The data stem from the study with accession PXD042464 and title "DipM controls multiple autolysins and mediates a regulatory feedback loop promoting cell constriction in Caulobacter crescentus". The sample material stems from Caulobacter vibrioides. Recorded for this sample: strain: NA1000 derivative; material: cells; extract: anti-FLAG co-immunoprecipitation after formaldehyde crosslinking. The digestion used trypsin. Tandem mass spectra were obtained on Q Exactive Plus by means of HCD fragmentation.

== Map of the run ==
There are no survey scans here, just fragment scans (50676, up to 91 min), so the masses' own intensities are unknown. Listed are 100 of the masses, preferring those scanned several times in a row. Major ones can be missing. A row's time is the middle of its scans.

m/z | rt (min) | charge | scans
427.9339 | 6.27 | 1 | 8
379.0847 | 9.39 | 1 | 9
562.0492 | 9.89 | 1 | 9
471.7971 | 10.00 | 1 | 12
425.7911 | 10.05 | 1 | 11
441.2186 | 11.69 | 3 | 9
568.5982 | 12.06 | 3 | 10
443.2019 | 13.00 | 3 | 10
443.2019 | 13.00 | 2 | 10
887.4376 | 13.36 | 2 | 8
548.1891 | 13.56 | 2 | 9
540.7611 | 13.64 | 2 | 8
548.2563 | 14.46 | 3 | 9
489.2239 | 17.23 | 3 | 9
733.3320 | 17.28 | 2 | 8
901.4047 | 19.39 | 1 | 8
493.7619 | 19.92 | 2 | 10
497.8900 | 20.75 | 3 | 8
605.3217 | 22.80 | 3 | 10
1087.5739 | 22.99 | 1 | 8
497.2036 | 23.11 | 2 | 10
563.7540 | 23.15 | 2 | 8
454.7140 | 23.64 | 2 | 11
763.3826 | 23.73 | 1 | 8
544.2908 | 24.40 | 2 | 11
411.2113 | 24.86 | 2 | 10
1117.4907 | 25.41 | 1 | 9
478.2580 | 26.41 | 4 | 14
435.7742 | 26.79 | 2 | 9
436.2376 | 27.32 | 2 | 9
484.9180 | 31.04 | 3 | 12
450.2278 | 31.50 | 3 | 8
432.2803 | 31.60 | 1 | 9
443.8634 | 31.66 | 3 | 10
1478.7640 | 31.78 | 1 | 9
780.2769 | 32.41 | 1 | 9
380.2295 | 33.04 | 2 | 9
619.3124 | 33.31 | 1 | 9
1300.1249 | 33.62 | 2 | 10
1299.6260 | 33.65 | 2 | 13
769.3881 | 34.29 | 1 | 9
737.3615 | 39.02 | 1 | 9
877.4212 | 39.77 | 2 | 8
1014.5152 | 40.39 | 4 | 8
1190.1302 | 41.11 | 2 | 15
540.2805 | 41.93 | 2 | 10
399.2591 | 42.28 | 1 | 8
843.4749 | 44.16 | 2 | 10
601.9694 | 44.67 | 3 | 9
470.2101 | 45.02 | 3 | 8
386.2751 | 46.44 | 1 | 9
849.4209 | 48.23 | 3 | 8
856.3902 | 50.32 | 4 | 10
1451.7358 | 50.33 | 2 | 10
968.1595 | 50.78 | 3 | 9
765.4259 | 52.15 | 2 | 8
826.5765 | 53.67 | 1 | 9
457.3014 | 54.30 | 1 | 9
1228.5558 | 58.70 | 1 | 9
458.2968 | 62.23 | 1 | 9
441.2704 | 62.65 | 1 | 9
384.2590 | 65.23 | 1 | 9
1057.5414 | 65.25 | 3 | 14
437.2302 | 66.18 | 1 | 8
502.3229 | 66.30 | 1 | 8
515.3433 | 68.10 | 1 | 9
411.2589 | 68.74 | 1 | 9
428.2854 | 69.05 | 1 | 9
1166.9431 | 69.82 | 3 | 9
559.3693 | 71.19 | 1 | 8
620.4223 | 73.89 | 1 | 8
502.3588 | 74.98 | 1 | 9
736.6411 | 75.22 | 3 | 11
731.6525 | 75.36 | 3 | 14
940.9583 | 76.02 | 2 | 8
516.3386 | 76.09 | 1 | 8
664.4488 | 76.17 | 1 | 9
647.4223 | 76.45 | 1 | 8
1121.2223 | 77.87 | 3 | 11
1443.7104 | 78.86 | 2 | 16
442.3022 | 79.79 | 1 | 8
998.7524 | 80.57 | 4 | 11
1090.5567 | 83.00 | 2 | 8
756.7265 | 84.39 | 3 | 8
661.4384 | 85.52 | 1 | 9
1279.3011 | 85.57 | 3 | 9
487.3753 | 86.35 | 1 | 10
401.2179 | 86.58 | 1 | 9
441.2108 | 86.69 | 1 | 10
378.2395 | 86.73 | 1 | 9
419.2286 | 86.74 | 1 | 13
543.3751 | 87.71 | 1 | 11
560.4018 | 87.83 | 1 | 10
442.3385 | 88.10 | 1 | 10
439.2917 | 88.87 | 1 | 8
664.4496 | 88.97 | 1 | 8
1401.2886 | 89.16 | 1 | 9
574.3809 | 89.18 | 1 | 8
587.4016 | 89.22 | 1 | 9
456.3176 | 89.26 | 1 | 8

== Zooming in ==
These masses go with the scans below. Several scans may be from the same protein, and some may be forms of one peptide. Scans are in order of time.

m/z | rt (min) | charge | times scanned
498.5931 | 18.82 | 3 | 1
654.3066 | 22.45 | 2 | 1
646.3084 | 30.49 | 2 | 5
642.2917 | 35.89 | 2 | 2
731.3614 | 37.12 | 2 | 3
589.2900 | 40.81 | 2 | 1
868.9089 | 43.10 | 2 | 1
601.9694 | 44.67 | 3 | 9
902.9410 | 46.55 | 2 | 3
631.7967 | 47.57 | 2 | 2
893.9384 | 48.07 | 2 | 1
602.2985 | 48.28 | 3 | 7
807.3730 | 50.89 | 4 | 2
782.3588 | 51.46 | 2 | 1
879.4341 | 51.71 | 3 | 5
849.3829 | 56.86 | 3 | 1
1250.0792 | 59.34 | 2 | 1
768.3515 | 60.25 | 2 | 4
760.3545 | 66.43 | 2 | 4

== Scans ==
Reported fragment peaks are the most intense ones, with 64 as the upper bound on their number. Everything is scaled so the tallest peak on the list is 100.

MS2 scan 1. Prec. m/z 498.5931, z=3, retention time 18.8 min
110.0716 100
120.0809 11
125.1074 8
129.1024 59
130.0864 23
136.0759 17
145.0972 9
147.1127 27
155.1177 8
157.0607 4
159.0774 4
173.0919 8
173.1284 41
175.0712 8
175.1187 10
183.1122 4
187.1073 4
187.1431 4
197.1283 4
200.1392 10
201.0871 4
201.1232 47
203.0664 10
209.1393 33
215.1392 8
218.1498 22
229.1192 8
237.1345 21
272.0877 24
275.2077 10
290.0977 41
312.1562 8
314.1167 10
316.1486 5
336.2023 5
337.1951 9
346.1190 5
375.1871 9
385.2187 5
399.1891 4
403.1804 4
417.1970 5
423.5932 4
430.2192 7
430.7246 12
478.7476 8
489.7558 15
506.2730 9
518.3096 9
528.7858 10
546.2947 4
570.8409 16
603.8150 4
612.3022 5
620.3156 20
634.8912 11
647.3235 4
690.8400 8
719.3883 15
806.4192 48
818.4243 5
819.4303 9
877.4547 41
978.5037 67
Candidate: LSSDITASVNC[Carbamidomethyl]AKK
How sure: secure, 99%
Protein: Lysozyme C (LYZ, P00698, Gallus gallus), a common contaminant
Interpreted peaks:
110.0716 100 ?
120.0809 11 ?
125.1074 8 ?
129.1024 59 y1-H2O
130.0864 23 y1-NH3
136.0759 17 ?
145.0972 9 int(TA-CO)
147.1127 27 y1
155.1177 8 ?
157.0607 4 int(SS-H2O)
159.0774 4 int(AS)
173.0919 8 int(TA)
173.1284 41 a2
175.0712 8 int(SS)
175.1187 10 ?
183.1122 4 b2-H2O
187.1073 4 int(SV)
187.1431 4 int(IT-CO)
197.1283 4 int(IT-H2O)
200.1392 10 int(AK)
201.0871 4 ?
201.1232 47 b2
203.0664 10 int(SD)
209.1393 33 ?
215.1392 8 int(IT)
218.1498 22 ?
229.1192 8 int(DI)
237.1345 21 ?
272.0877 24 int(SSD-H2O)
275.2077 10 y2
290.0977 41 int(SSD)
312.1562 8 ?
314.1167 10 ?
316.1486 5 int(SDI)
336.2023 5 ?
337.1951 9 ?
346.1190 5 int(NC[Carbamidomethyl]A)
375.1871 9 a4
385.2187 5 ?
399.1891 4 ?
403.1804 4 b4
417.1970 5 int(SDIT)
423.5932 4 ?
430.2192 7 y8-H2O++
430.7246 12 y8-NH3++
478.7476 8 ?
489.7558 15 y9++
506.2730 9 y4
518.3096 9 ?
528.7858 10 ?
546.2947 4 y10++
570.8409 16 ?
603.8150 4 y11++
612.3022 5 ?
620.3156 20 y5
634.8912 11 ?
647.3235 4 y12++
690.8400 8 y13++
719.3883 15 y6
806.4192 48 y7
818.4243 5 ?
819.4303 9 ?
877.4547 41 y8
978.5037 67 y9

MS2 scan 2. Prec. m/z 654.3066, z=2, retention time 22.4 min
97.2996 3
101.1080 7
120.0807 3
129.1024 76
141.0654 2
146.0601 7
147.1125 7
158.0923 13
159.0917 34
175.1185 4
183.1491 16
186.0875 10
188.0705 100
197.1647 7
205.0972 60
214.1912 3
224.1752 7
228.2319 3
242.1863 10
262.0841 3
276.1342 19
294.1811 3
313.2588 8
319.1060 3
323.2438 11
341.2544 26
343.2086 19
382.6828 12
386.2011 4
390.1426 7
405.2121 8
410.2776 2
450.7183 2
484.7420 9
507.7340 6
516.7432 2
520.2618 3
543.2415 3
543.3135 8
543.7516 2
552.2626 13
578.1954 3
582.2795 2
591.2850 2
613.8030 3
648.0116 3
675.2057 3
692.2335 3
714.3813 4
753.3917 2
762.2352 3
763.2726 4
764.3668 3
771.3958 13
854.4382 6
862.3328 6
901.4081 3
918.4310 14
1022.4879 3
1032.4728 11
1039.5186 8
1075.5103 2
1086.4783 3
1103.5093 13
Candidate: KIVSDGNGM[Oxidation]NAW
How sure: secure, 99%
Protein: Lysozyme C (LYZ, P00698, Gallus gallus), a common contaminant
Interpreted peaks:
97.2996 3 ?
101.1080 7 a1
120.0807 3 ?
129.1024 76 ?
141.0654 2 ?
146.0601 7 ?
147.1125 7 ?
158.0923 13 int(NA-CO)
159.0917 34 Imm-W
175.1185 4 ?
183.1491 16 ?
186.0875 10 int(NA)
188.0705 100 ?
197.1647 7 ?
205.0972 60 y1
214.1912 3 a2
224.1752 7 b2-H2O
228.2319 3 ?
242.1863 10 b2
262.0841 3 int(M[Oxidation]N)
276.1342 19 y2
294.1811 3 ?
313.2588 8 a3
319.1060 3 int(NGM[Oxidation])
323.2438 11 b3-H2O
341.2544 26 b3
343.2086 19 ?
382.6828 12 ?
386.2011 4 b8++
390.1426 7 int(GM[Oxidation]NA)
405.2121 8 ?
410.2776 2 b4-H2O
450.7183 2 b9-H2O++
484.7420 9 ?
507.7340 6 b10-H2O++
516.7432 2 b10++
520.2618 3 ?
543.2415 3 ?
543.3135 8 b5
543.7516 2 b11-NH3++
552.2626 13 b11++
578.1954 3 ?
582.2795 2 ?
591.2850 2 ?
613.8030 3 ?
648.0116 3 ?
675.2057 3 ?
692.2335 3 ?
714.3813 4 b7
753.3917 2 b8-H2O
762.2352 3 ?
763.2726 4 ?
764.3668 3 ?
771.3958 13 b8
854.4382 6 b9-CH4SO
862.3328 6 ?
901.4081 3 b9-NH3
918.4310 14 b9
1022.4879 3 ?
1032.4728 11 b10
1039.5186 8 b11-CH4SO
1075.5103 2 ?
1086.4783 3 b11-NH3
1103.5093 13 b11

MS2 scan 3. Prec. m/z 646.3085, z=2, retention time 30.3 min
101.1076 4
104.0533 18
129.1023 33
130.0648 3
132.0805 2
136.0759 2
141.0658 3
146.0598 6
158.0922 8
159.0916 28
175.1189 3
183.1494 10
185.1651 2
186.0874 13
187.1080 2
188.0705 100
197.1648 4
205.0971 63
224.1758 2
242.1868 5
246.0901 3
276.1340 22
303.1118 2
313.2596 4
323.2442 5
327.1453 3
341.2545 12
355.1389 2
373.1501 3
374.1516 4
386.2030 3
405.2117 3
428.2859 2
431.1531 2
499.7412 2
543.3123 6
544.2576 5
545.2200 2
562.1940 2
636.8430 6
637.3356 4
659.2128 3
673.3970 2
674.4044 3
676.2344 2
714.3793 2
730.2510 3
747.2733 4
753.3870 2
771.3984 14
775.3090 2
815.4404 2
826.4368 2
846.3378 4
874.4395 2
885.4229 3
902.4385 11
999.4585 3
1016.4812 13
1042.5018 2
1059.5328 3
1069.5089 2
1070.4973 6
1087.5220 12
Compared with scan 2, the neutral mass is about 16.00 Da lighter. Recurring here: that scan's b2, b3, b5, b7, b8, b8++, y1 and y2. Shifted by that mass, divided by the ion's charge: that scan's b9 to 902.4385, b10 to 1016.4812, b11 to 1087.5220, b11++ to 544.2576.
Candidate: KIVSDGNGMNAW
How sure: secure, 99%
Protein: Lysozyme C (LYZ, P00698, Gallus gallus), a common contaminant
Interpreted peaks:
101.1076 4 a1
104.0533 18 Imm-M
129.1023 33 ?
130.0648 3 ?
132.0805 2 ?
136.0759 2 ?
141.0658 3 ?
146.0598 6 ?
158.0922 8 int(NA-CO)
159.0916 28 Imm-W
175.1189 3 ?
183.1494 10 ?
185.1651 2 ?
186.0874 13 int(NA)
187.1080 2 int(VS)
188.0705 100 ?
197.1648 4 ?
205.0971 63 y1
224.1758 2 b2-H2O
242.1868 5 b2
246.0901 3 int(MN)
276.1340 22 y2
303.1118 2 int(NGM)
313.2596 4 a3
323.2442 5 b3-H2O
327.1453 3 ?
341.2545 12 b3
355.1389 2 ?
373.1501 3 y3-NH3
374.1516 4 int(GMNA)
386.2030 3 b8++
405.2117 3 ?
428.2859 2 b4
431.1531 2 ?
499.7412 2 b10-H2O++
543.3123 6 b5
544.2576 5 b11++
545.2200 2 ?
562.1940 2 ?
636.8430 6 ?
637.3356 4 ?
659.2128 3 ?
673.3970 2 ?
674.4044 3 ?
676.2344 2 ?
714.3793 2 b7
730.2510 3 ?
747.2733 4 ?
753.3870 2 b8-H2O
771.3984 14 b8
775.3090 2 ?
815.4404 2 ?
826.4368 2 ?
846.3378 4 ?
874.4395 2 a9
885.4229 3 ?
902.4385 11 b9
999.4585 3 b10-NH3
1016.4812 13 b10
1042.5018 2 ?
1059.5328 3 ?
1069.5089 2 b11-H2O
1070.4973 6 b11-NH3
1087.5220 12 b11

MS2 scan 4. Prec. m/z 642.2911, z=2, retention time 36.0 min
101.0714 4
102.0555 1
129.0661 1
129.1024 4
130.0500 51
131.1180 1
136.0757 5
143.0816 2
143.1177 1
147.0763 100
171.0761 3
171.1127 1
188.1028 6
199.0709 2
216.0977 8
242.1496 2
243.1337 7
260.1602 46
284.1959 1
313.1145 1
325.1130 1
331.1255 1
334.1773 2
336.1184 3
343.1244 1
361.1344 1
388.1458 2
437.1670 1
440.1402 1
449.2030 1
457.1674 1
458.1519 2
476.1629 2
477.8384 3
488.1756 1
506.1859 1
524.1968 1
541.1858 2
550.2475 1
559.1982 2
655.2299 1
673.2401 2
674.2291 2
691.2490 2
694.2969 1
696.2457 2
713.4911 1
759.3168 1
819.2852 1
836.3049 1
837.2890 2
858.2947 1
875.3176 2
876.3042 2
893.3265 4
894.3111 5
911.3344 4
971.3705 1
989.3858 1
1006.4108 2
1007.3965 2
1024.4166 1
Candidate: NTDGSTDYGILQ
How sure: secure, 99%
Protein: Lysozyme C (LYZ, P00698, Gallus gallus), a common contaminant
Interpreted peaks:
101.0714 4 Imm-Q
102.0555 1 ?
129.0661 1 y1-H2O
129.1024 4 ?
130.0500 51 y1-NH3
131.1180 1 ?
136.0757 5 Imm-Y
143.0816 2 ?
143.1177 1 int(GI-CO)
147.0763 100 y1
171.0761 3 ?
171.1127 1 int(GI)
188.1028 6 a2
199.0709 2 b2-NH3
216.0977 8 b2
242.1496 2 y2-H2O
243.1337 7 y2-NH3
260.1602 46 y2
284.1959 1 int(GIL)
313.1145 1 b3-H2O
325.1130 1 ?
331.1255 1 b3
334.1773 2 int(YGI)
336.1184 3 int(DYG)
343.1244 1 ?
361.1344 1 int(TDGS)
388.1458 2 b4
437.1670 1 int(TDYG)
440.1402 1 ?
449.2030 1 int(DYGI)
457.1674 1 b5-H2O
458.1519 2 b5-NH3
476.1629 2 ?
477.8384 3 ?
488.1756 1 ?
506.1859 1 ?
524.1968 1 ?
541.1858 2 ?
550.2475 1 ?
559.1982 2 b6-NH3
655.2299 1 ?
673.2401 2 b7-H2O
674.2291 2 b7-NH3
691.2490 2 b7
694.2969 1 ?
696.2457 2 ?
713.4911 1 ?
759.3168 1 ?
819.2852 1 ?
836.3049 1 b8-H2O
837.2890 2 b8-NH3
858.2947 1 ?
875.3176 2 ?
876.3042 2 ?
893.3265 4 b9-H2O
894.3111 5 b9-NH3
911.3344 4 b9
971.3705 1 ?
989.3858 1 ?
1006.4108 2 b10-H2O
1007.3965 2 b10-NH3
1024.4166 1 b10

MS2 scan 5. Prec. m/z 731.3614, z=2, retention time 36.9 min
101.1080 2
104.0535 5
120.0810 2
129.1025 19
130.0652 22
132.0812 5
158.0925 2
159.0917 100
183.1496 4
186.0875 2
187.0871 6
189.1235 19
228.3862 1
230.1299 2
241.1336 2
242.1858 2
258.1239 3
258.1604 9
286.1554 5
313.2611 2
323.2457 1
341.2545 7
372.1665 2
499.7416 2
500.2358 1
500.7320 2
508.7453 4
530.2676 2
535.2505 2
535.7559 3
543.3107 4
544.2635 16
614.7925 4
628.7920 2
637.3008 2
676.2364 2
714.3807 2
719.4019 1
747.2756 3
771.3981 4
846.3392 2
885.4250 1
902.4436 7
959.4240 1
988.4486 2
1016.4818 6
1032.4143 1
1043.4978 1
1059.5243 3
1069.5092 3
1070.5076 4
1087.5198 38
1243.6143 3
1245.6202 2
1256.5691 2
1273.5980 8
Compared with scan 3, this peptide measures about 170.11 Da heavier. Recurring here: scan 3's b3, b5, b7, b8, b9, b10, b11 and b11++.
Candidate: KIVSDGNGMNAWVA
How sure: secure, 99%
Protein: Lysozyme C (LYZ, P00698, Gallus gallus), a common contaminant
Interpreted peaks:
101.1080 2 a1
104.0535 5 Imm-M
120.0810 2 ?
129.1025 19 ?
130.0652 22 ?
132.0812 5 ?
158.0925 2 int(NA-CO)
159.0917 100 Imm-W
183.1496 4 ?
186.0875 2 int(NA)
187.0871 6 ?
189.1235 19 y2
228.3862 1 ?
230.1299 2 int(AW-CO)
241.1336 2 ?
242.1858 2 b2
258.1239 3 int(AW)
258.1604 9 int(WV-CO)
286.1554 5 int(WV)
313.2611 2 a3
323.2457 1 b3-H2O
341.2545 7 b3
372.1665 2 int(NAW)
499.7416 2 b10-H2O++
500.2358 1 b10-NH3++
500.7320 2 ?
508.7453 4 b10++
530.2676 2 ?
535.2505 2 ?
535.7559 3 ?
543.3107 4 b5
544.2635 16 b11++
614.7925 4 ?
628.7920 2 b12-NH3++
637.3008 2 b12++
676.2364 2 ?
714.3807 2 b7
719.4019 1 ?
747.2756 3 ?
771.3981 4 b8
846.3392 2 ?
885.4250 1 ?
902.4436 7 b9
959.4240 1 ?
988.4486 2 ?
1016.4818 6 b10
1032.4143 1 ?
1043.4978 1 ?
1059.5243 3 a11
1069.5092 3 b11-H2O
1070.5076 4 b11-H2O isotope
1087.5198 38 b11
1243.6143 3 ?
1245.6202 2 ?
1256.5691 2 b12-NH3
1273.5980 8 b12

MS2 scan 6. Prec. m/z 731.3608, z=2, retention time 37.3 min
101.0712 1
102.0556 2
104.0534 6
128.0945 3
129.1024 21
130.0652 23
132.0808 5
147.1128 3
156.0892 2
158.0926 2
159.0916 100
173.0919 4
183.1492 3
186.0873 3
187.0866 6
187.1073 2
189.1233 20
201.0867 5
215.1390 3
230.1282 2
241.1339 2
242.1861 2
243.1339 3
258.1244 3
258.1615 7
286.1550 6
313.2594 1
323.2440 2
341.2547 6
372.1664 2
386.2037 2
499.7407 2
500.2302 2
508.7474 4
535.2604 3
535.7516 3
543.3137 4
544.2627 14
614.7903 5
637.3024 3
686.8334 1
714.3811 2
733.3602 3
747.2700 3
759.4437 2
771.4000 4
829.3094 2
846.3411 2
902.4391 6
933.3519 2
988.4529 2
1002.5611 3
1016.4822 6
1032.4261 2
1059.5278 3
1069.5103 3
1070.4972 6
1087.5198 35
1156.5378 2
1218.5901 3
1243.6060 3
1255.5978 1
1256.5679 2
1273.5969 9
The same precursor as scan 5 and at about the same time. The peaks in common include scan 5's b9, b10, b10++, b11, b11++, b12, b12++ and y2.
Candidate: KIVSDGNGMNAWVA
How sure: secure, 99%
Protein: Lysozyme C (LYZ, P00698, Gallus gallus), a common contaminant
Interpreted peaks:
101.0712 1 ?
102.0556 2 ?
104.0534 6 Imm-M
128.0945 3 ?
129.1024 21 ?
130.0652 23 ?
132.0808 5 ?
147.1128 3 ?
156.0892 2 ?
158.0926 2 int(NA-CO)
159.0916 100 Imm-W
173.0919 4 ?
183.1492 3 ?
186.0873 3 int(NA)
187.0866 6 ?
187.1073 2 int(VS)
189.1233 20 y2
201.0867 5 ?
215.1390 3 ?
230.1282 2 int(AW-CO)
241.1339 2 ?
242.1861 2 b2
243.1339 3 ?
258.1244 3 int(AW)
258.1615 7 int(WV-CO)
286.1550 6 int(WV)
313.2594 1 a3
323.2440 2 b3-H2O
341.2547 6 b3
372.1664 2 int(NAW)
386.2037 2 b8++
499.7407 2 b10-H2O++
500.2302 2 b10-NH3++
508.7474 4 b10++
535.2604 3 b11-H2O++
535.7516 3 b11-NH3++
543.3137 4 b5
544.2627 14 b11++
614.7903 5 ?
637.3024 3 b12++
686.8334 1 b13++
714.3811 2 b7
733.3602 3 ?
747.2700 3 ?
759.4437 2 ?
771.4000 4 b8
829.3094 2 ?
846.3411 2 ?
902.4391 6 b9
933.3519 2 ?
988.4529 2 ?
1002.5611 3 ?
1016.4822 6 b10
1032.4261 2 ?
1059.5278 3 a11
1069.5103 3 b11-H2O
1070.4972 6 b11-NH3
1087.5198 35 b11
1156.5378 2 ?
1218.5901 3 ?
1243.6060 3 ?
1255.5978 1 b12-H2O
1256.5679 2 b12-NH3
1273.5969 9 b12

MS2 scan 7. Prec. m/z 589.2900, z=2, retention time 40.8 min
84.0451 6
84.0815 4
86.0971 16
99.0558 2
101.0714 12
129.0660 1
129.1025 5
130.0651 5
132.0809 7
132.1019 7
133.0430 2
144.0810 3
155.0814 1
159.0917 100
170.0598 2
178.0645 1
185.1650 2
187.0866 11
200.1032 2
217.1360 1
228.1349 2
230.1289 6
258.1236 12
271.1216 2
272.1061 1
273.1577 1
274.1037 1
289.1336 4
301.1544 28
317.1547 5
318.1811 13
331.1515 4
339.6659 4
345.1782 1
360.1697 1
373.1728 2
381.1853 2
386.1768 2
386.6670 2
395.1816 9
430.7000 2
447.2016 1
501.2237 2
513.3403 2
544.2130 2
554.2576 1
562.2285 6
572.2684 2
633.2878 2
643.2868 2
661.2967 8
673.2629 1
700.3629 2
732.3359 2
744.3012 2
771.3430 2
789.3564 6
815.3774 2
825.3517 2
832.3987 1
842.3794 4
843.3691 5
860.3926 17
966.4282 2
Candidate: C[Carbamidomethyl]KGTDVQAWI
How sure: secure, 98%
Protein: Lysozyme C (LYZ, P00698, Gallus gallus), a common contaminant
Interpreted peaks:
84.0451 6 Imm-Q-NH3
84.0815 4 Imm-K-NH3
86.0971 16 Imm-L/I
99.0558 2 ?
101.0714 12 Imm-Q
129.0660 1 ?
129.1025 5 ?
130.0651 5 ?
132.0809 7 ?
132.1019 7 y1
133.0430 2 a1
144.0810 3 ?
155.0814 1 ?
159.0917 100 Imm-W
170.0598 2 ?
178.0645 1 ?
185.1650 2 ?
187.0866 11 ?
200.1032 2 int(QA)
217.1360 1 ?
228.1349 2 int(VQ)
230.1289 6 int(AW-CO)
258.1236 12 int(AW)
271.1216 2 b2-H2O
272.1061 1 b2-NH3
273.1577 1 ?
274.1037 1 int(GTD)
289.1336 4 b2
301.1544 28 ?
317.1547 5 ?
318.1811 13 y2
331.1515 4 b6++
339.6659 4 ?
345.1782 1 ?
360.1697 1 ?
373.1728 2 int(GTDV)
381.1853 2 ?
386.1768 2 b7-H2O++
386.6670 2 b7-NH3++
395.1816 9 b7++
430.7000 2 b8++
447.2016 1 b4
501.2237 2 ?
513.3403 2 ?
544.2130 2 b5-H2O
554.2576 1 ?
562.2285 6 b5
572.2684 2 ?
633.2878 2 ?
643.2868 2 b6-H2O
661.2967 8 b6
673.2629 1 ?
700.3629 2 ?
732.3359 2 ?
744.3012 2 ?
771.3430 2 b7-H2O
789.3564 6 b7
815.3774 2 ?
825.3517 2 ?
832.3987 1 a8
842.3794 4 b8-H2O
843.3691 5 b8-NH3
860.3926 17 b8
966.4282 2 ?

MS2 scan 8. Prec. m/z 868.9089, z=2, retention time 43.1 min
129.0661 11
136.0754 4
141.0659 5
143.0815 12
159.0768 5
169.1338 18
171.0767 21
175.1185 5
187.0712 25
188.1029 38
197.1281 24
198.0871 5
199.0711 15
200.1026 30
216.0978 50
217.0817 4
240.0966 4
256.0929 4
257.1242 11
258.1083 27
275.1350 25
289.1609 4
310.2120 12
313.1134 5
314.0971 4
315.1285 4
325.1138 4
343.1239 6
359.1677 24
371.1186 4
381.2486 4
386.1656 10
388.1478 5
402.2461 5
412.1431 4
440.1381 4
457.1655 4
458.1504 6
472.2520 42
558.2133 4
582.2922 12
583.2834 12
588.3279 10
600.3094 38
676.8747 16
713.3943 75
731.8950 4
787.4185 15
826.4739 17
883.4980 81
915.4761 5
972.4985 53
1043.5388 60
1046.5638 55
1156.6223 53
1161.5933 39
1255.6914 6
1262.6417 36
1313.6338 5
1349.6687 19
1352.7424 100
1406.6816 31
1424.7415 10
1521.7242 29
Against scan 4, this peptide measures about 453.24 Da heavier. Shared peaks include that scan's b2 and b4. Shifted by that mass: that scan's y1 to 600.3094 (y5 here), y2 to 713.3943 (y6 here).
Candidate: NTDGSTDYGILQIN[Ammonia-loss]SR
How sure: favoured, 75%
Protein: Lysozyme C (LYZ, P00698, Gallus gallus), a common contaminant, if the peptide is right
Interpreted peaks:
129.0661 11 ?
136.0754 4 Imm-Y
141.0659 5 ?
143.0815 12 ?
159.0768 5 ?
169.1338 18 ?
171.0767 21 ?
175.1185 5 y1
187.0712 25 ?
188.1029 38 a2
197.1281 24 ?
198.0871 5 b2-H2O
199.0711 15 b2-NH3
200.1026 30 ?
216.0978 50 b2
217.0817 4 int(TD)
240.0966 4 ?
256.0929 4 ?
257.1242 11 ?
258.1083 27 ?
275.1350 25 ?
289.1609 4 ?
310.2120 12 ?
313.1134 5 b3-H2O
314.0971 4 b3-NH3
315.1285 4 ?
325.1138 4 ?
343.1239 6 ?
359.1677 24 y3
371.1186 4 b4-NH3
381.2486 4 ?
386.1656 10 ?
388.1478 5 b4
402.2461 5 ?
412.1431 4 ?
440.1381 4 ?
457.1655 4 b5-H2O
458.1504 6 b5-NH3
472.2520 42 y4
558.2133 4 b6-H2O
582.2922 12 y5-H2O
583.2834 12 y5-NH3
588.3279 10 ?
600.3094 38 y5
676.8747 16 ?
713.3943 75 y6
731.8950 4 ?
787.4185 15 ?
826.4739 17 y7
883.4980 81 y8
915.4761 5 ?
972.4985 53 ?
1043.5388 60 ?
1046.5638 55 y9
1156.6223 53 ?
1161.5933 39 y10
1255.6914 6 ?
1262.6417 36 y11
1313.6338 5 ?
1349.6687 19 y12
1352.7424 100 ?
1406.6816 31 y13
1424.7415 10 ?
1521.7242 29 y14

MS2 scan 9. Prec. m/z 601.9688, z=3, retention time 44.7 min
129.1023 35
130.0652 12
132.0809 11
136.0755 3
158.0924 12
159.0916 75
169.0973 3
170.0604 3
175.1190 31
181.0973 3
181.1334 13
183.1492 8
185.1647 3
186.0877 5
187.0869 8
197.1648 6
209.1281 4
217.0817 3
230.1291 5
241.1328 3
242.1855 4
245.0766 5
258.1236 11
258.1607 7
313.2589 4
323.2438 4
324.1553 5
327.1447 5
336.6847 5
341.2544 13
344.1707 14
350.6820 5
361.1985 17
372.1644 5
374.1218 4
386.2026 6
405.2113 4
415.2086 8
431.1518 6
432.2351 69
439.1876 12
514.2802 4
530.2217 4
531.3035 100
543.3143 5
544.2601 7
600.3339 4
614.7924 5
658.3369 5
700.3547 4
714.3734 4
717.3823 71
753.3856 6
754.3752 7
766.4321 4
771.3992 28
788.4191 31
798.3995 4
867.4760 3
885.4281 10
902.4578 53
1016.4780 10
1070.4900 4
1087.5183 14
Relative to scan 5, the neutral mass is about 342.18 Da heavier. Shared peaks include that scan's b2, b3, b5, b7, b8, b10, b11 and b11++. Moved by the same mass: that scan's y2 to 531.3035 (y4 here).
Candidate: KIVSDGNGMNAWVAWR
How sure: secure, 99%
Protein: Lysozyme C (LYZ, P00698, Gallus gallus), a common contaminant
Interpreted peaks:
129.1023 35 ?
130.0652 12 ?
132.0809 11 ?
136.0755 3 ?
158.0924 12 y1-NH3
159.0916 75 Imm-W
169.0973 3 ?
170.0604 3 ?
175.1190 31 y1
181.0973 3 ?
181.1334 13 ?
183.1492 8 ?
185.1647 3 ?
186.0877 5 int(NA)
187.0869 8 ?
197.1648 6 ?
209.1281 4 ?
217.0817 3 ?
230.1291 5 int(AW-CO)
241.1328 3 ?
242.1855 4 b2
245.0766 5 ?
258.1236 11 int(AW)
258.1607 7 ?
313.2589 4 a3
323.2438 4 b3-H2O
324.1553 5 ?
327.1447 5 ?
336.6847 5 ?
341.2544 13 b3
344.1707 14 y2-NH3
350.6820 5 y5-NH3++
361.1985 17 y2
372.1644 5 int(NAW)
374.1218 4 ?
386.2026 6 b8++
405.2113 4 ?
415.2086 8 y3-NH3
431.1518 6 ?
432.2351 69 y3
439.1876 12 ?
514.2802 4 y4-NH3
530.2217 4 ?
531.3035 100 y4
543.3143 5 b5
544.2601 7 b11++
600.3339 4 b6
614.7924 5 ?
658.3369 5 ?
700.3547 4 y5-NH3
714.3734 4 b7
717.3823 71 y5
753.3856 6 b8-H2O
754.3752 7 b8-NH3
766.4321 4 ?
771.3992 28 b8
788.4191 31 y6
798.3995 4 ?
867.4760 3 ?
885.4281 10 ?
902.4578 53 ?
1016.4780 10 b10
1070.4900 4 b11-NH3
1087.5183 14 b11

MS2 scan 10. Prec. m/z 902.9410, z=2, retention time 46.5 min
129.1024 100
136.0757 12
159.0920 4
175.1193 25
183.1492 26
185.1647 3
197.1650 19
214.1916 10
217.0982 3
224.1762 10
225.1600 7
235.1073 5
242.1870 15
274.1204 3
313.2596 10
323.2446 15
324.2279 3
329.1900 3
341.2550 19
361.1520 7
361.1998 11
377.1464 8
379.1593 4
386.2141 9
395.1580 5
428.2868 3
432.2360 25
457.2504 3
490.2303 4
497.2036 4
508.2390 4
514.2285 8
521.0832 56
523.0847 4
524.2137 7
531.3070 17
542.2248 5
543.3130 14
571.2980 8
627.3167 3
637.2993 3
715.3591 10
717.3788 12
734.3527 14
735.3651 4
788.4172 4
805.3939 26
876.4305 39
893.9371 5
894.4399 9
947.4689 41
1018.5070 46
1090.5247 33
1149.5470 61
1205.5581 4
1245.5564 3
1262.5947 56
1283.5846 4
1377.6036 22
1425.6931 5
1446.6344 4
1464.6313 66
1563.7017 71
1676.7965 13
Against scan 9, the neutral mass is about 0.98 Da heavier. Recurring here: that scan's b3, b5, y1, y2, y3, y4, y5 and y6. Moved by the same mass: scan 9's b7 to 715.3591.
Candidate: KIVSDGN[Deamidated]GMNAWVAWR
How sure: secure, 99%
Protein: Lysozyme C (LYZ, P00698, Gallus gallus), a common contaminant
Interpreted peaks:
129.1024 100 ?
136.0757 12 ?
159.0920 4 Imm-W
175.1193 25 y1
183.1492 26 ?
185.1647 3 ?
197.1650 19 ?
214.1916 10 a2
217.0982 3 ?
224.1762 10 b2-H2O
225.1600 7 b2-NH3
235.1073 5 ?
242.1870 15 b2
274.1204 3 ?
313.2596 10 a3
323.2446 15 b3-H2O
324.2279 3 b3-NH3
329.1900 3 ?
341.2550 19 b3
361.1520 7 ?
361.1998 11 y2
377.1464 8 ?
379.1593 4 ?
386.2141 9 ?
395.1580 5 ?
428.2868 3 b4
432.2360 25 y3
457.2504 3 ?
490.2303 4 ?
497.2036 4 ?
508.2390 4 ?
514.2285 8 ?
521.0832 56 ?
523.0847 4 ?
524.2137 7 ?
531.3070 17 y4
542.2248 5 ?
543.3130 14 b5
571.2980 8 ?
627.3167 3 ?
637.2993 3 ?
715.3591 10 b7
717.3788 12 y5
734.3527 14 ?
735.3651 4 ?
788.4172 4 y6
805.3939 26 ?
876.4305 39 ?
893.9371 5 prec-H2O++
894.4399 9 prec-NH3++
947.4689 41 ?
1018.5070 46 ?
1090.5247 33 y9
1149.5470 61 ?
1205.5581 4 y10
1245.5564 3 y11-NH3
1262.5947 56 ?
1283.5846 4 ?
1377.6036 22 y12
1425.6931 5 ?
1446.6344 4 y13-H2O
1464.6313 66 y13
1563.7017 71 y14
1676.7965 13 y15

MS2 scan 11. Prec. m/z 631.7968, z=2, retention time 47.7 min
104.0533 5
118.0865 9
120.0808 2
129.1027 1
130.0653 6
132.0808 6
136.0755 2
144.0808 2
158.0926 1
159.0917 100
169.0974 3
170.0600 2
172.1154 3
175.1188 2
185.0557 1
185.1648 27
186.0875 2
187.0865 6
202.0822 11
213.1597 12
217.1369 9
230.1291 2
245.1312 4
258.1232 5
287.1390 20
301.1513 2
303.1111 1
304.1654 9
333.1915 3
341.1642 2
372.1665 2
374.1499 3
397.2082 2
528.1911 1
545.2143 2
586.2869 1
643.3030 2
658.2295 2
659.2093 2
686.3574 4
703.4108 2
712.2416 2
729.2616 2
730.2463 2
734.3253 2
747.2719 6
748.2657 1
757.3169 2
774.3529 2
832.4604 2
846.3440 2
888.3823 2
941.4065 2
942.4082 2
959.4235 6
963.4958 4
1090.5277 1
Candidate: IVSDGNGMNAWV
How sure: secure, 99%
Protein: Lysozyme C (LYZ, P00698, Gallus gallus), a common contaminant
Interpreted peaks:
104.0533 5 Imm-M
118.0865 9 y1
120.0808 2 ?
129.1027 1 ?
130.0653 6 ?
132.0808 6 ?
136.0755 2 ?
144.0808 2 ?
158.0926 1 int(NA-CO)
159.0917 100 Imm-W
169.0974 3 ?
170.0600 2 ?
172.1154 3 ?
175.1188 2 ?
185.0557 1 ?
185.1648 27 a2
186.0875 2 int(NA)
187.0865 6 ?
202.0822 11 ?
213.1597 12 b2
217.1369 9 ?
230.1291 2 int(AW-CO)
245.1312 4 ?
258.1232 5 int(AW)
287.1390 20 ?
301.1513 2 ?
303.1111 1 int(NGM)
304.1654 9 y2
333.1915 3 ?
341.1642 2 ?
372.1665 2 int(NAW)
374.1499 3 int(GMNA)
397.2082 2 b4-H2O
528.1911 1 ?
545.2143 2 ?
586.2869 1 b6
643.3030 2 b7
658.2295 2 ?
659.2093 2 ?
686.3574 4 ?
703.4108 2 ?
712.2416 2 ?
729.2616 2 ?
730.2463 2 ?
734.3253 2 ?
747.2719 6 ?
748.2657 1 ?
757.3169 2 b8-NH3
774.3529 2 b8
832.4604 2 ?
846.3440 2 ?
888.3823 2 b9
941.4065 2 b10-H2O
942.4082 2 b10-NH3
959.4235 6 b10
963.4958 4 ?
1090.5277 1 ?

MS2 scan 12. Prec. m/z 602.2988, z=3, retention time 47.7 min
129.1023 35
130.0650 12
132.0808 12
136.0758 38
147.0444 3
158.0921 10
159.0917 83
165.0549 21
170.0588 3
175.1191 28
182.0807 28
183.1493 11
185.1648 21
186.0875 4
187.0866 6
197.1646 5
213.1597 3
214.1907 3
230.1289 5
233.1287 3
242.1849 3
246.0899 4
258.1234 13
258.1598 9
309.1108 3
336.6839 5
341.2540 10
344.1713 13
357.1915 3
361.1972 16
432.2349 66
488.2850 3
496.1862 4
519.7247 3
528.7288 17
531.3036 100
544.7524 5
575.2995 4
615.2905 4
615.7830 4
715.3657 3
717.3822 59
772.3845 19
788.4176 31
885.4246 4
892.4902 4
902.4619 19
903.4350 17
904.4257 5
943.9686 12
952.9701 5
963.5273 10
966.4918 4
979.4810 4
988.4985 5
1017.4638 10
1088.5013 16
Same neutral mass as scan 10, at another charge. Recurring here: scan 10's b3, b7, y1, y2, y3, y4, y5 and y6.
Candidate: KIVSDGN[Deamidated]GMNAWVAWR
How sure: probable, 95%
Protein: Lysozyme C (LYZ, P00698, Gallus gallus), a common contaminant
Interpreted peaks:
129.1023 35 ?
130.0650 12 ?
132.0808 12 ?
136.0758 38 ?
147.0444 3 ?
158.0921 10 y1-NH3
159.0917 83 Imm-W
165.0549 21 ?
170.0588 3 ?
175.1191 28 y1
182.0807 28 ?
183.1493 11 ?
185.1648 21 int(IV-CO)
186.0875 4 int(NA)
187.0866 6 ?
197.1646 5 ?
213.1597 3 int(IV)
214.1907 3 a2
230.1289 5 int(AW-CO)
233.1287 3 ?
242.1849 3 b2
246.0899 4 int(MN)
258.1234 13 int(AW)
258.1598 9 ?
309.1108 3 ?
336.6839 5 ?
341.2540 10 b3
344.1713 13 y2-NH3
357.1915 3 int(AWV)
361.1972 16 y2
432.2349 66 y3
488.2850 3 ?
496.1862 4 ?
519.7247 3 ?
528.7288 17 ?
531.3036 100 y4
544.7524 5 b11++
575.2995 4 ?
615.2905 4 ?
615.7830 4 ?
715.3657 3 b7
717.3822 59 y5
772.3845 19 b8
788.4176 31 y6
885.4246 4 ?
892.4902 4 ?
902.4619 19 y7
903.4350 17 ?
904.4257 5 ?
943.9686 12 ?
952.9701 5 ?
963.5273 10 ?
966.4918 4 ?
979.4810 4 ?
988.4985 5 ?
1017.4638 10 b10
1088.5013 16 b11

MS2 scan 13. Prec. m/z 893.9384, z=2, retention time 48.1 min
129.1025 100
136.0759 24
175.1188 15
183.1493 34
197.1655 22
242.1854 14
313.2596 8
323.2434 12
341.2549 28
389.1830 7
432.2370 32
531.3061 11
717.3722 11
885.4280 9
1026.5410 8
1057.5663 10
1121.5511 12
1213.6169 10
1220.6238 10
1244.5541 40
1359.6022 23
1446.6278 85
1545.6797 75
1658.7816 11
Against scan 9, this peptide measures about 17.02 Da lighter. The peaks in common include that scan's b2, b3, y1, y3, y4 and y5.
Candidate: KIVSDGNGMN[Ammonia-loss]AWVAWR
How sure: uncertain, 55%
Competing matches: KIVSDGN[Ammonia-loss]GMNAWVAWR (outside chance, 15%)
The peaks do not settle the modification site.
Protein: Lysozyme C (LYZ, P00698, Gallus gallus), a common contaminant, if the peptide is right
Interpreted peaks under the best match:
129.1025 100 ?
136.0759 24 ?
175.1188 15 y1
183.1493 34 ?
197.1655 22 ?
242.1854 14 b2
313.2596 8 a3
323.2434 12 b3-H2O
341.2549 28 b3
389.1830 7 ?
432.2370 32 y3
531.3061 11 y4
717.3722 11 y5
885.4280 9 y7
1026.5410 8 ?
1057.5663 10 ?
1121.5511 12 ?
1213.6169 10 ?
1220.6238 10 ?
1244.5541 40 y11
1359.6022 23 y12
1446.6278 85 y13
1545.6797 75 y14
1658.7816 11 y15

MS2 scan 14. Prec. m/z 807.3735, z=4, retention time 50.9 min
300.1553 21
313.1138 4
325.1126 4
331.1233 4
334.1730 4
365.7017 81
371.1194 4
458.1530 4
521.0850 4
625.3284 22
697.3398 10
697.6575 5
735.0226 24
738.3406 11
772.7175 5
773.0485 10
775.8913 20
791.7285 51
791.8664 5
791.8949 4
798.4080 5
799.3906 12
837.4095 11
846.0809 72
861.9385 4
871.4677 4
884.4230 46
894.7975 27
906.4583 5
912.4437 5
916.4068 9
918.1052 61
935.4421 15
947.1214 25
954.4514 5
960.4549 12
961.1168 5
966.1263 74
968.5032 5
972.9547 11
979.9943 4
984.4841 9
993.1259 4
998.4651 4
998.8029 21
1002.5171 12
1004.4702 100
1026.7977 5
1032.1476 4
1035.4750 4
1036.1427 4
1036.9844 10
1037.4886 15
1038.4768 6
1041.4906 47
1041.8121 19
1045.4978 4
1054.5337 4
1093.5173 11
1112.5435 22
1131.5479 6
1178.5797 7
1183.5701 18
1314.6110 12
Candidate: NTDGSTDYGILQINSRWWC[Carbamidomethyl]NDGRTPGSR
How sure: probable, 90%
Protein: Lysozyme C (LYZ, P00698, Gallus gallus), a common contaminant
Interpreted peaks:
300.1553 21 ?
313.1138 4 b3-H2O
325.1126 4 ?
331.1233 4 b3
334.1730 4 ?
365.7017 81 y7++
371.1194 4 b4-NH3
458.1530 4 b5-NH3
521.0850 4 ?
625.3284 22 ?
697.3398 10 y17+++
697.6575 5 ?
735.0226 24 y18+++
738.3406 11 ?
772.7175 5 y19+++
773.0485 10 y19+++ isotope
775.8913 20 ?
791.7285 51 y20+++
791.8664 5 ?
791.8949 4 ?
798.4080 5 ?
799.3906 12 ?
837.4095 11 ?
846.0809 72 y21+++
861.9385 4 ?
871.4677 4 ?
884.4230 46 y22+++
894.7975 27 ?
906.4583 5 ?
912.4437 5 ?
916.4068 9 y15-NH3++
918.1052 61 y23+++
935.4421 15 ?
947.1214 25 y24+++
954.4514 5 ?
960.4549 12 ?
961.1168 5 ?
966.1263 74 y25+++
968.5032 5 ?
972.9547 11 y16-NH3++
979.9943 4 ?
984.4841 9 ?
993.1259 4 ?
998.4651 4 ?
998.8029 21 ?
1002.5171 12 ?
1004.4702 100 y26+++
1026.7977 5 ?
1032.1476 4 ?
1035.4750 4 ?
1036.1427 4 ?
1036.9844 10 y17-NH3++
1037.4886 15 y17-NH3++ isotope
1038.4768 6 ?
1041.4906 47 ?
1041.8121 19 ?
1045.4978 4 y17++
1054.5337 4 ?
1093.5173 11 y18-NH3++
1112.5435 22 ?
1131.5479 6 ?
1178.5797 7 y20-NH3++
1183.5701 18 ?
1314.6110 12 ?

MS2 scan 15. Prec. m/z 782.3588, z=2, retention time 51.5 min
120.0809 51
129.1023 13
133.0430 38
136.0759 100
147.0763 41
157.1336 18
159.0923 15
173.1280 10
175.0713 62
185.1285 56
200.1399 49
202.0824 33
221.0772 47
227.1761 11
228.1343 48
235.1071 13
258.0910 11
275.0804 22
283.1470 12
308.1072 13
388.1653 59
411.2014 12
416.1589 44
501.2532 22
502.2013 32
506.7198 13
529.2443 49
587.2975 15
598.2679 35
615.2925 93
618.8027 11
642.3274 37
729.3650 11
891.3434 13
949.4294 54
Candidate: NLC[Carbamidomethyl]NIPC[Carbamidomethyl]SALLSSD
How sure: probable, 90%
Protein: Lysozyme C (LYZ, P00698, Gallus gallus), a common contaminant
Interpreted peaks:
120.0809 51 ?
129.1023 13 ?
133.0430 38 Imm-C(cam)
136.0759 100 ?
147.0763 41 ?
157.1336 18 ?
159.0923 15 ?
173.1280 10 ?
175.0713 62 ?
185.1285 56 ?
200.1399 49 a2
202.0824 33 ?
221.0772 47 y2
227.1761 11 ?
228.1343 48 b2
235.1071 13 ?
258.0910 11 ?
275.0804 22 ?
283.1470 12 ?
308.1072 13 y3
388.1653 59 b3
411.2014 12 ?
416.1589 44 int(PC[Carbamidomethyl]SA)
501.2532 22 ?
502.2013 32 ?
506.7198 13 ?
529.2443 49 int(PC[Carbamidomethyl]SAL)
587.2975 15 y6-H2O
598.2679 35 b5-NH3
615.2925 93 b5
618.8027 11 ?
642.3274 37 int(PC[Carbamidomethyl]SALL)
729.3650 11 ?
891.3434 13 ?
949.4294 54 y9

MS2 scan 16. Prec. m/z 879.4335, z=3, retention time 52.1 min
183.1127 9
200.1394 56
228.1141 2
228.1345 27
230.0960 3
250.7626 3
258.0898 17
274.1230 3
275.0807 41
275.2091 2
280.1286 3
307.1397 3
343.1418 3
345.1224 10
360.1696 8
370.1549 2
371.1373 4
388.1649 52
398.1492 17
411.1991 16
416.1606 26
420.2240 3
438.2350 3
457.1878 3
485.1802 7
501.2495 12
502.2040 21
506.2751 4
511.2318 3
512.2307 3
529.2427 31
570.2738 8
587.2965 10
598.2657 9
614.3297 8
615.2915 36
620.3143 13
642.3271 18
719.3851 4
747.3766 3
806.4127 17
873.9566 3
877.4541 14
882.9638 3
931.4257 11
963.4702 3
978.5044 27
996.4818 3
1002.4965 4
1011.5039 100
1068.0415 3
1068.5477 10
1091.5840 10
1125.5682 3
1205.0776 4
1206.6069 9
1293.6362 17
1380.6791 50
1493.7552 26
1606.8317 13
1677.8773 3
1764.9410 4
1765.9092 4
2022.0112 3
Relative to scan 15, this peptide measures about 1072.58 Da heavier. Recurring here: scan 15's b2, b3 and b5. Shifted by that mass: scan 15's y2 to 1293.6362 (y12 here), y3 to 1380.6791 (y13 here), y9 to 2022.0112 (y19 here).
Candidate: NLC[Carbamidomethyl]NIPC[Carbamidomethyl]SALLSSDITASVNC[Carbamidomethyl]AKK
How sure: secure, 99%
Protein: Lysozyme C (LYZ, P00698, Gallus gallus), a common contaminant
Interpreted peaks:
183.1127 9 ?
200.1394 56 a2
228.1141 2 ?
228.1345 27 b2
230.0960 3 int(PC[Carbamidomethyl]-CO)
250.7626 3 ?
258.0898 17 int(PC[Carbamidomethyl])
274.1230 3 int(LC[Carbamidomethyl])
275.0807 41 int(C[Carbamidomethyl]N)
275.2091 2 y2
280.1286 3 ?
307.1397 3 ?
343.1418 3 ?
345.1224 10 int(PC[Carbamidomethyl]S)
360.1696 8 a3
370.1549 2 b3-H2O
371.1373 4 b3-NH3
388.1649 52 b3
398.1492 17 ?
411.1991 16 ?
416.1606 26 int(PC[Carbamidomethyl]SA)
420.2240 3 ?
438.2350 3 ?
457.1878 3 ?
485.1802 7 b4-NH3
501.2495 12 int(LC[Carbamidomethyl]NI)
502.2040 21 b4
506.2751 4 y4
511.2318 3 ?
512.2307 3 ?
529.2427 31 int(PC[Carbamidomethyl]SAL)
570.2738 8 ?
587.2965 10 a5
598.2657 9 b5-NH3
614.3297 8 ?
615.2915 36 b5
620.3143 13 y5
642.3271 18 int(PC[Carbamidomethyl]SALL)
719.3851 4 y6
747.3766 3 y14++
806.4127 17 y7
873.9566 3 y17-H2O++
877.4541 14 y8
882.9638 3 y17++
931.4257 11 ?
963.4702 3 ?
978.5044 27 y9
996.4818 3 ?
1002.4965 4 y19-H2O++
1011.5039 100 y19++
1068.0415 3 y20++
1068.5477 10 ?
1091.5840 10 y10
1125.5682 3 ?
1205.0776 4 y22++
1206.6069 9 y11
1293.6362 17 y12
1380.6791 50 y13
1493.7552 26 y14
1606.8317 13 y15
1677.8773 3 y16
1764.9410 4 y17
1765.9092 4 ?
2022.0112 3 y19

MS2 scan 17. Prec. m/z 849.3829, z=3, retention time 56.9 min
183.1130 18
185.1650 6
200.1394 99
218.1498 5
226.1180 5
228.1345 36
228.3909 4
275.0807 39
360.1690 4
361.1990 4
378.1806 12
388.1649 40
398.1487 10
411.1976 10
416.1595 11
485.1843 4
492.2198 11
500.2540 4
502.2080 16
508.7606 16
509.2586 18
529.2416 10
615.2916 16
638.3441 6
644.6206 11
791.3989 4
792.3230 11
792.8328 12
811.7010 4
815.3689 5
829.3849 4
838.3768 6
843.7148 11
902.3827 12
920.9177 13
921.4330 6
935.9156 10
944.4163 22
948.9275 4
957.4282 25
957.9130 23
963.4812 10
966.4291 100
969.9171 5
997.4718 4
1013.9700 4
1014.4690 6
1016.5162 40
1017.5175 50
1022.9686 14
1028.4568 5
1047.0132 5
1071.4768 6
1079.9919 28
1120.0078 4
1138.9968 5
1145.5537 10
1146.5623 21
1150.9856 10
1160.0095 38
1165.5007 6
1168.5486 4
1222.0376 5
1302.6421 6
Candidate: NLC[Carbamidomethyl]NIPC[Carbamidomethyl]SALLSSDITASVNC[Carbamidomethyl]AK plus a calcium ion in place of two protons (+37.947 Da), site not determined
How sure: uncertain, 40%
Protein: Lysozyme C (LYZ, P00698, Gallus gallus), a common contaminant, if the peptide is right
Interpreted peaks:
183.1130 18 ?
185.1650 6 ?
200.1394 99 a2
218.1498 5 y2
226.1180 5 ?
228.1345 36 b2
228.3909 4 ?
275.0807 39 int(C[Carbamidomethyl]N)
360.1690 4 a3
361.1990 4 ?
378.1806 12 y3
388.1649 40 b3
398.1487 10 ?
411.1976 10 ?
416.1595 11 int(PC[Carbamidomethyl]SA)
485.1843 4 b4-NH3
492.2198 11 y4
500.2540 4 ?
502.2080 16 b4
508.7606 16 ?
509.2586 18 ?
529.2416 10 int(PC[Carbamidomethyl]SAL)
615.2916 16 b5
638.3441 6 ?
644.6206 11 ?
791.3989 4 ?
792.3230 11 ?
792.8328 12 ?
811.7010 4 ?
815.3689 5 ?
829.3849 4 ?
838.3768 6 ?
843.7148 11 prec-NH3+++
902.3827 12 ?
920.9177 13 ?
921.4330 6 ?
935.9156 10 ?
944.4163 22 ?
948.9275 4 ?
957.4282 25 y18-H2O++
957.9130 23 y18-NH3++
963.4812 10 ?
966.4291 100 y18++
969.9171 5 ?
997.4718 4 ?
1013.9700 4 y19-H2O++
1014.4690 6 y19-H2O++ isotope
1016.5162 40 ?
1017.5175 50 ?
1022.9686 14 y19++
1028.4568 5 ?
1047.0132 5 ?
1071.4768 6 y20-NH3++
1079.9919 28 y20++
1120.0078 4 ?
1138.9968 5 ?
1145.5537 10 ?
1146.5623 21 ?
1150.9856 10 ?
1160.0095 38 y21++
1165.5007 6 ?
1168.5486 4 ?
1222.0376 5 ?
1302.6421 6 ?

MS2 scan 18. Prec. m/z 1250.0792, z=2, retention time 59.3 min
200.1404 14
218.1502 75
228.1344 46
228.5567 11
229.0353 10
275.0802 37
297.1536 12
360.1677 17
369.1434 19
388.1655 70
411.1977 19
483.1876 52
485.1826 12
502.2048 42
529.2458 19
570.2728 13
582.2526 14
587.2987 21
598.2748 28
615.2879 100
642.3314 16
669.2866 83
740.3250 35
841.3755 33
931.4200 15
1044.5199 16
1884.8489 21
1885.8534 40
Compared with scan 16, the neutral mass is about 137.13 Da lighter. The peaks in common include that scan's b2, b3, b4 and b5. Moved by the same mass: scan 16's y4 to 369.1434 (y3 here), y5 to 483.1876 (y4 here), y6 to 582.2526 (y5 here), y7 to 669.2866 (y6 here), y8 to 740.3250 (y7 here).
Candidate: NLC[Carbamidomethyl]NIPC[Carbamidomethyl]SALLSSDITASVNC[Trioxidation]AK
How sure: probable, 90%
Protein: Lysozyme C (LYZ, P00698, Gallus gallus), a common contaminant
Interpreted peaks:
200.1404 14 a2
218.1502 75 y2
228.1344 46 b2
228.5567 11 ?
229.0353 10 ?
275.0802 37 int(C[Carbamidomethyl]N)
297.1536 12 ?
360.1677 17 a3
369.1434 19 y3
388.1655 70 b3
411.1977 19 ?
483.1876 52 y4
485.1826 12 b4-NH3
502.2048 42 b4
529.2458 19 int(PC[Carbamidomethyl]SAL)
570.2728 13 ?
582.2526 14 y5
587.2987 21 a5
598.2748 28 ?
615.2879 100 b5
642.3314 16 int(PC[Carbamidomethyl]SALL)
669.2866 83 y6
740.3250 35 y7
841.3755 33 y8
931.4200 15 ?
1044.5199 16 ?
1884.8489 21 y18
1885.8534 40 y18 isotope

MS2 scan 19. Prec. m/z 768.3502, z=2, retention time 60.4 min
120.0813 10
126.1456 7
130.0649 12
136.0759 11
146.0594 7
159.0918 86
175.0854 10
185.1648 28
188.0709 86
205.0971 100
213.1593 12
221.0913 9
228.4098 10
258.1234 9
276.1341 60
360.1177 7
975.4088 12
Candidate: IVSDGNGM[Oxidation]NAWVAW
How sure: probable, 90%
Protein: Lysozyme C (LYZ, P00698, Gallus gallus), a common contaminant
Interpreted peaks:
120.0813 10 ?
126.1456 7 ?
130.0649 12 ?
136.0759 11 ?
146.0594 7 ?
159.0918 86 Imm-W
175.0854 10 ?
185.1648 28 a2
188.0709 86 ?
205.0971 100 y1
213.1593 12 b2
221.0913 9 ?
228.4098 10 ?
258.1234 9 y2-H2O
276.1341 60 y2
360.1177 7 ?
975.4088 12 b10

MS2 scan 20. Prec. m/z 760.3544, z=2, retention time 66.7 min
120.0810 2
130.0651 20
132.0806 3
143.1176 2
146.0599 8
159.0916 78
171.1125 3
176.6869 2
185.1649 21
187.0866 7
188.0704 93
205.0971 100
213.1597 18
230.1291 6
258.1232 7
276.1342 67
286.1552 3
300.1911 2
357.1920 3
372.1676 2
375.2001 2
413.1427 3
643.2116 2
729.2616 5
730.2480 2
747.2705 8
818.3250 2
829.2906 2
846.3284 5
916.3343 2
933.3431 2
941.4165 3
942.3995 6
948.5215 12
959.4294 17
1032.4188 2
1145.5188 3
Against scan 19, this peptide measures about 15.99 Da lighter. Shared peaks include scan 19's b2, y1 and y2. Moved by the same mass: that scan's b10 to 959.4294.
Candidate: IVSDGNGMNAWVAW
How sure: probable, 90%
Protein: Lysozyme C (LYZ, P00698, Gallus gallus), a common contaminant
Interpreted peaks:
120.0810 2 ?
130.0651 20 ?
132.0806 3 ?
143.1176 2 int(VA-CO)
146.0599 8 ?
159.0916 78 Imm-W
171.1125 3 int(VA)
176.6869 2 ?
185.1649 21 a2
187.0866 7 y1-H2O
188.0704 93 ?
205.0971 100 y1
213.1597 18 b2
230.1291 6 ?
258.1232 7 y2-H2O
276.1342 67 y2
286.1552 3 int(WV)
300.1911 2 b3
357.1920 3 y3-H2O
372.1676 2 int(NAW)
375.2001 2 y3
413.1427 3 ?
643.2116 2 ?
729.2616 5 ?
730.2480 2 ?
747.2705 8 ?
818.3250 2 ?
829.2906 2 ?
846.3284 5 ?
916.3343 2 ?
933.3431 2 ?
941.4165 3 b10-H2O
942.3995 6 b10-NH3
948.5215 12 ?
959.4294 17 b10
1032.4188 2 ?
1145.5188 3 b11

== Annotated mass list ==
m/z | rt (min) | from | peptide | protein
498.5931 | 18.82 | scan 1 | LSSDITASVNC[Carbamidomethyl]AKK | LYZ of Gallus gallus, a contaminant
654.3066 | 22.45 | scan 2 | KIVSDGNGM[Oxidation]NAW | LYZ of Gallus gallus, a contaminant
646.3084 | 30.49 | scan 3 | KIVSDGNGMNAW | LYZ of Gallus gallus, a contaminant
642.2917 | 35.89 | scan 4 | NTDGSTDYGILQ | LYZ of Gallus gallus, a contaminant
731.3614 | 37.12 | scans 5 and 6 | KIVSDGNGMNAWVA | LYZ of Gallus gallus, a contaminant
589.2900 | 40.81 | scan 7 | C[Carbamidomethyl]KGTDVQAWI | LYZ of Gallus gallus, a contaminant
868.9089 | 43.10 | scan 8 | NTDGSTDYGILQIN[Ammonia-loss]SR (uncertain) | LYZ of Gallus gallus, a contaminant, if the peptide is right
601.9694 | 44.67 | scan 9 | KIVSDGNGMNAWVAWR | LYZ of Gallus gallus, a contaminant
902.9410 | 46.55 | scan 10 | KIVSDGN[Deamidated]GMNAWVAWR | LYZ of Gallus gallus, a contaminant
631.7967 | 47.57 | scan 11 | IVSDGNGMNAWV | LYZ of Gallus gallus, a contaminant
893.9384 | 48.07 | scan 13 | KIVSDGNGMN[Ammonia-loss]AWVAWR (uncertain) | LYZ of Gallus gallus, a contaminant, if the peptide is right
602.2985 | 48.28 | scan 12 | KIVSDGN[Deamidated]GMNAWVAWR | LYZ of Gallus gallus, a contaminant
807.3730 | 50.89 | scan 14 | NTDGSTDYGILQINSRWWC[Carbamidomethyl]NDGRTPGSR | LYZ of Gallus gallus, a contaminant
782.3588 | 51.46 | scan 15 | NLC[Carbamidomethyl]NIPC[Carbamidomethyl]SALLSSD | LYZ of Gallus gallus, a contaminant
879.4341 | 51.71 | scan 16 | NLC[Carbamidomethyl]NIPC[Carbamidomethyl]SALLSSDITASVNC[Carbamidomethyl]AKK | LYZ of Gallus gallus, a contaminant
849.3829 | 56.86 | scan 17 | NLC[Carbamidomethyl]NIPC[Carbamidomethyl]SALLSSDITASVNC[Carbamidomethyl]AK with a calcium ion in place of two protons (+37.947 Da) (unlocalised) (only a guess) | LYZ of Gallus gallus, a contaminant, if the peptide is right
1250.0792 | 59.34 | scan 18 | NLC[Carbamidomethyl]NIPC[Carbamidomethyl]SALLSSDITASVNC[Trioxidation]AK | LYZ of Gallus gallus, a contaminant
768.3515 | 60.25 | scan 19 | IVSDGNGM[Oxidation]NAWVAW | LYZ of Gallus gallus, a contaminant
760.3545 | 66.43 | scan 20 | IVSDGNGMNAWVAW | LYZ of Gallus gallus, a contaminant

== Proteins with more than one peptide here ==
- Scans 1, 2, 3, 4, 5, 6, 7, 9, 10, 11, 12, 14, 15, 16, 18, 19 and 20: 12 peptides of Lysozyme C (LYZ, P00698, Gallus gallus), a common contaminant. These scans cover residues 64-130 and 133-142 of its 147 residues. Scans 8, 13 and 17 may belong here too.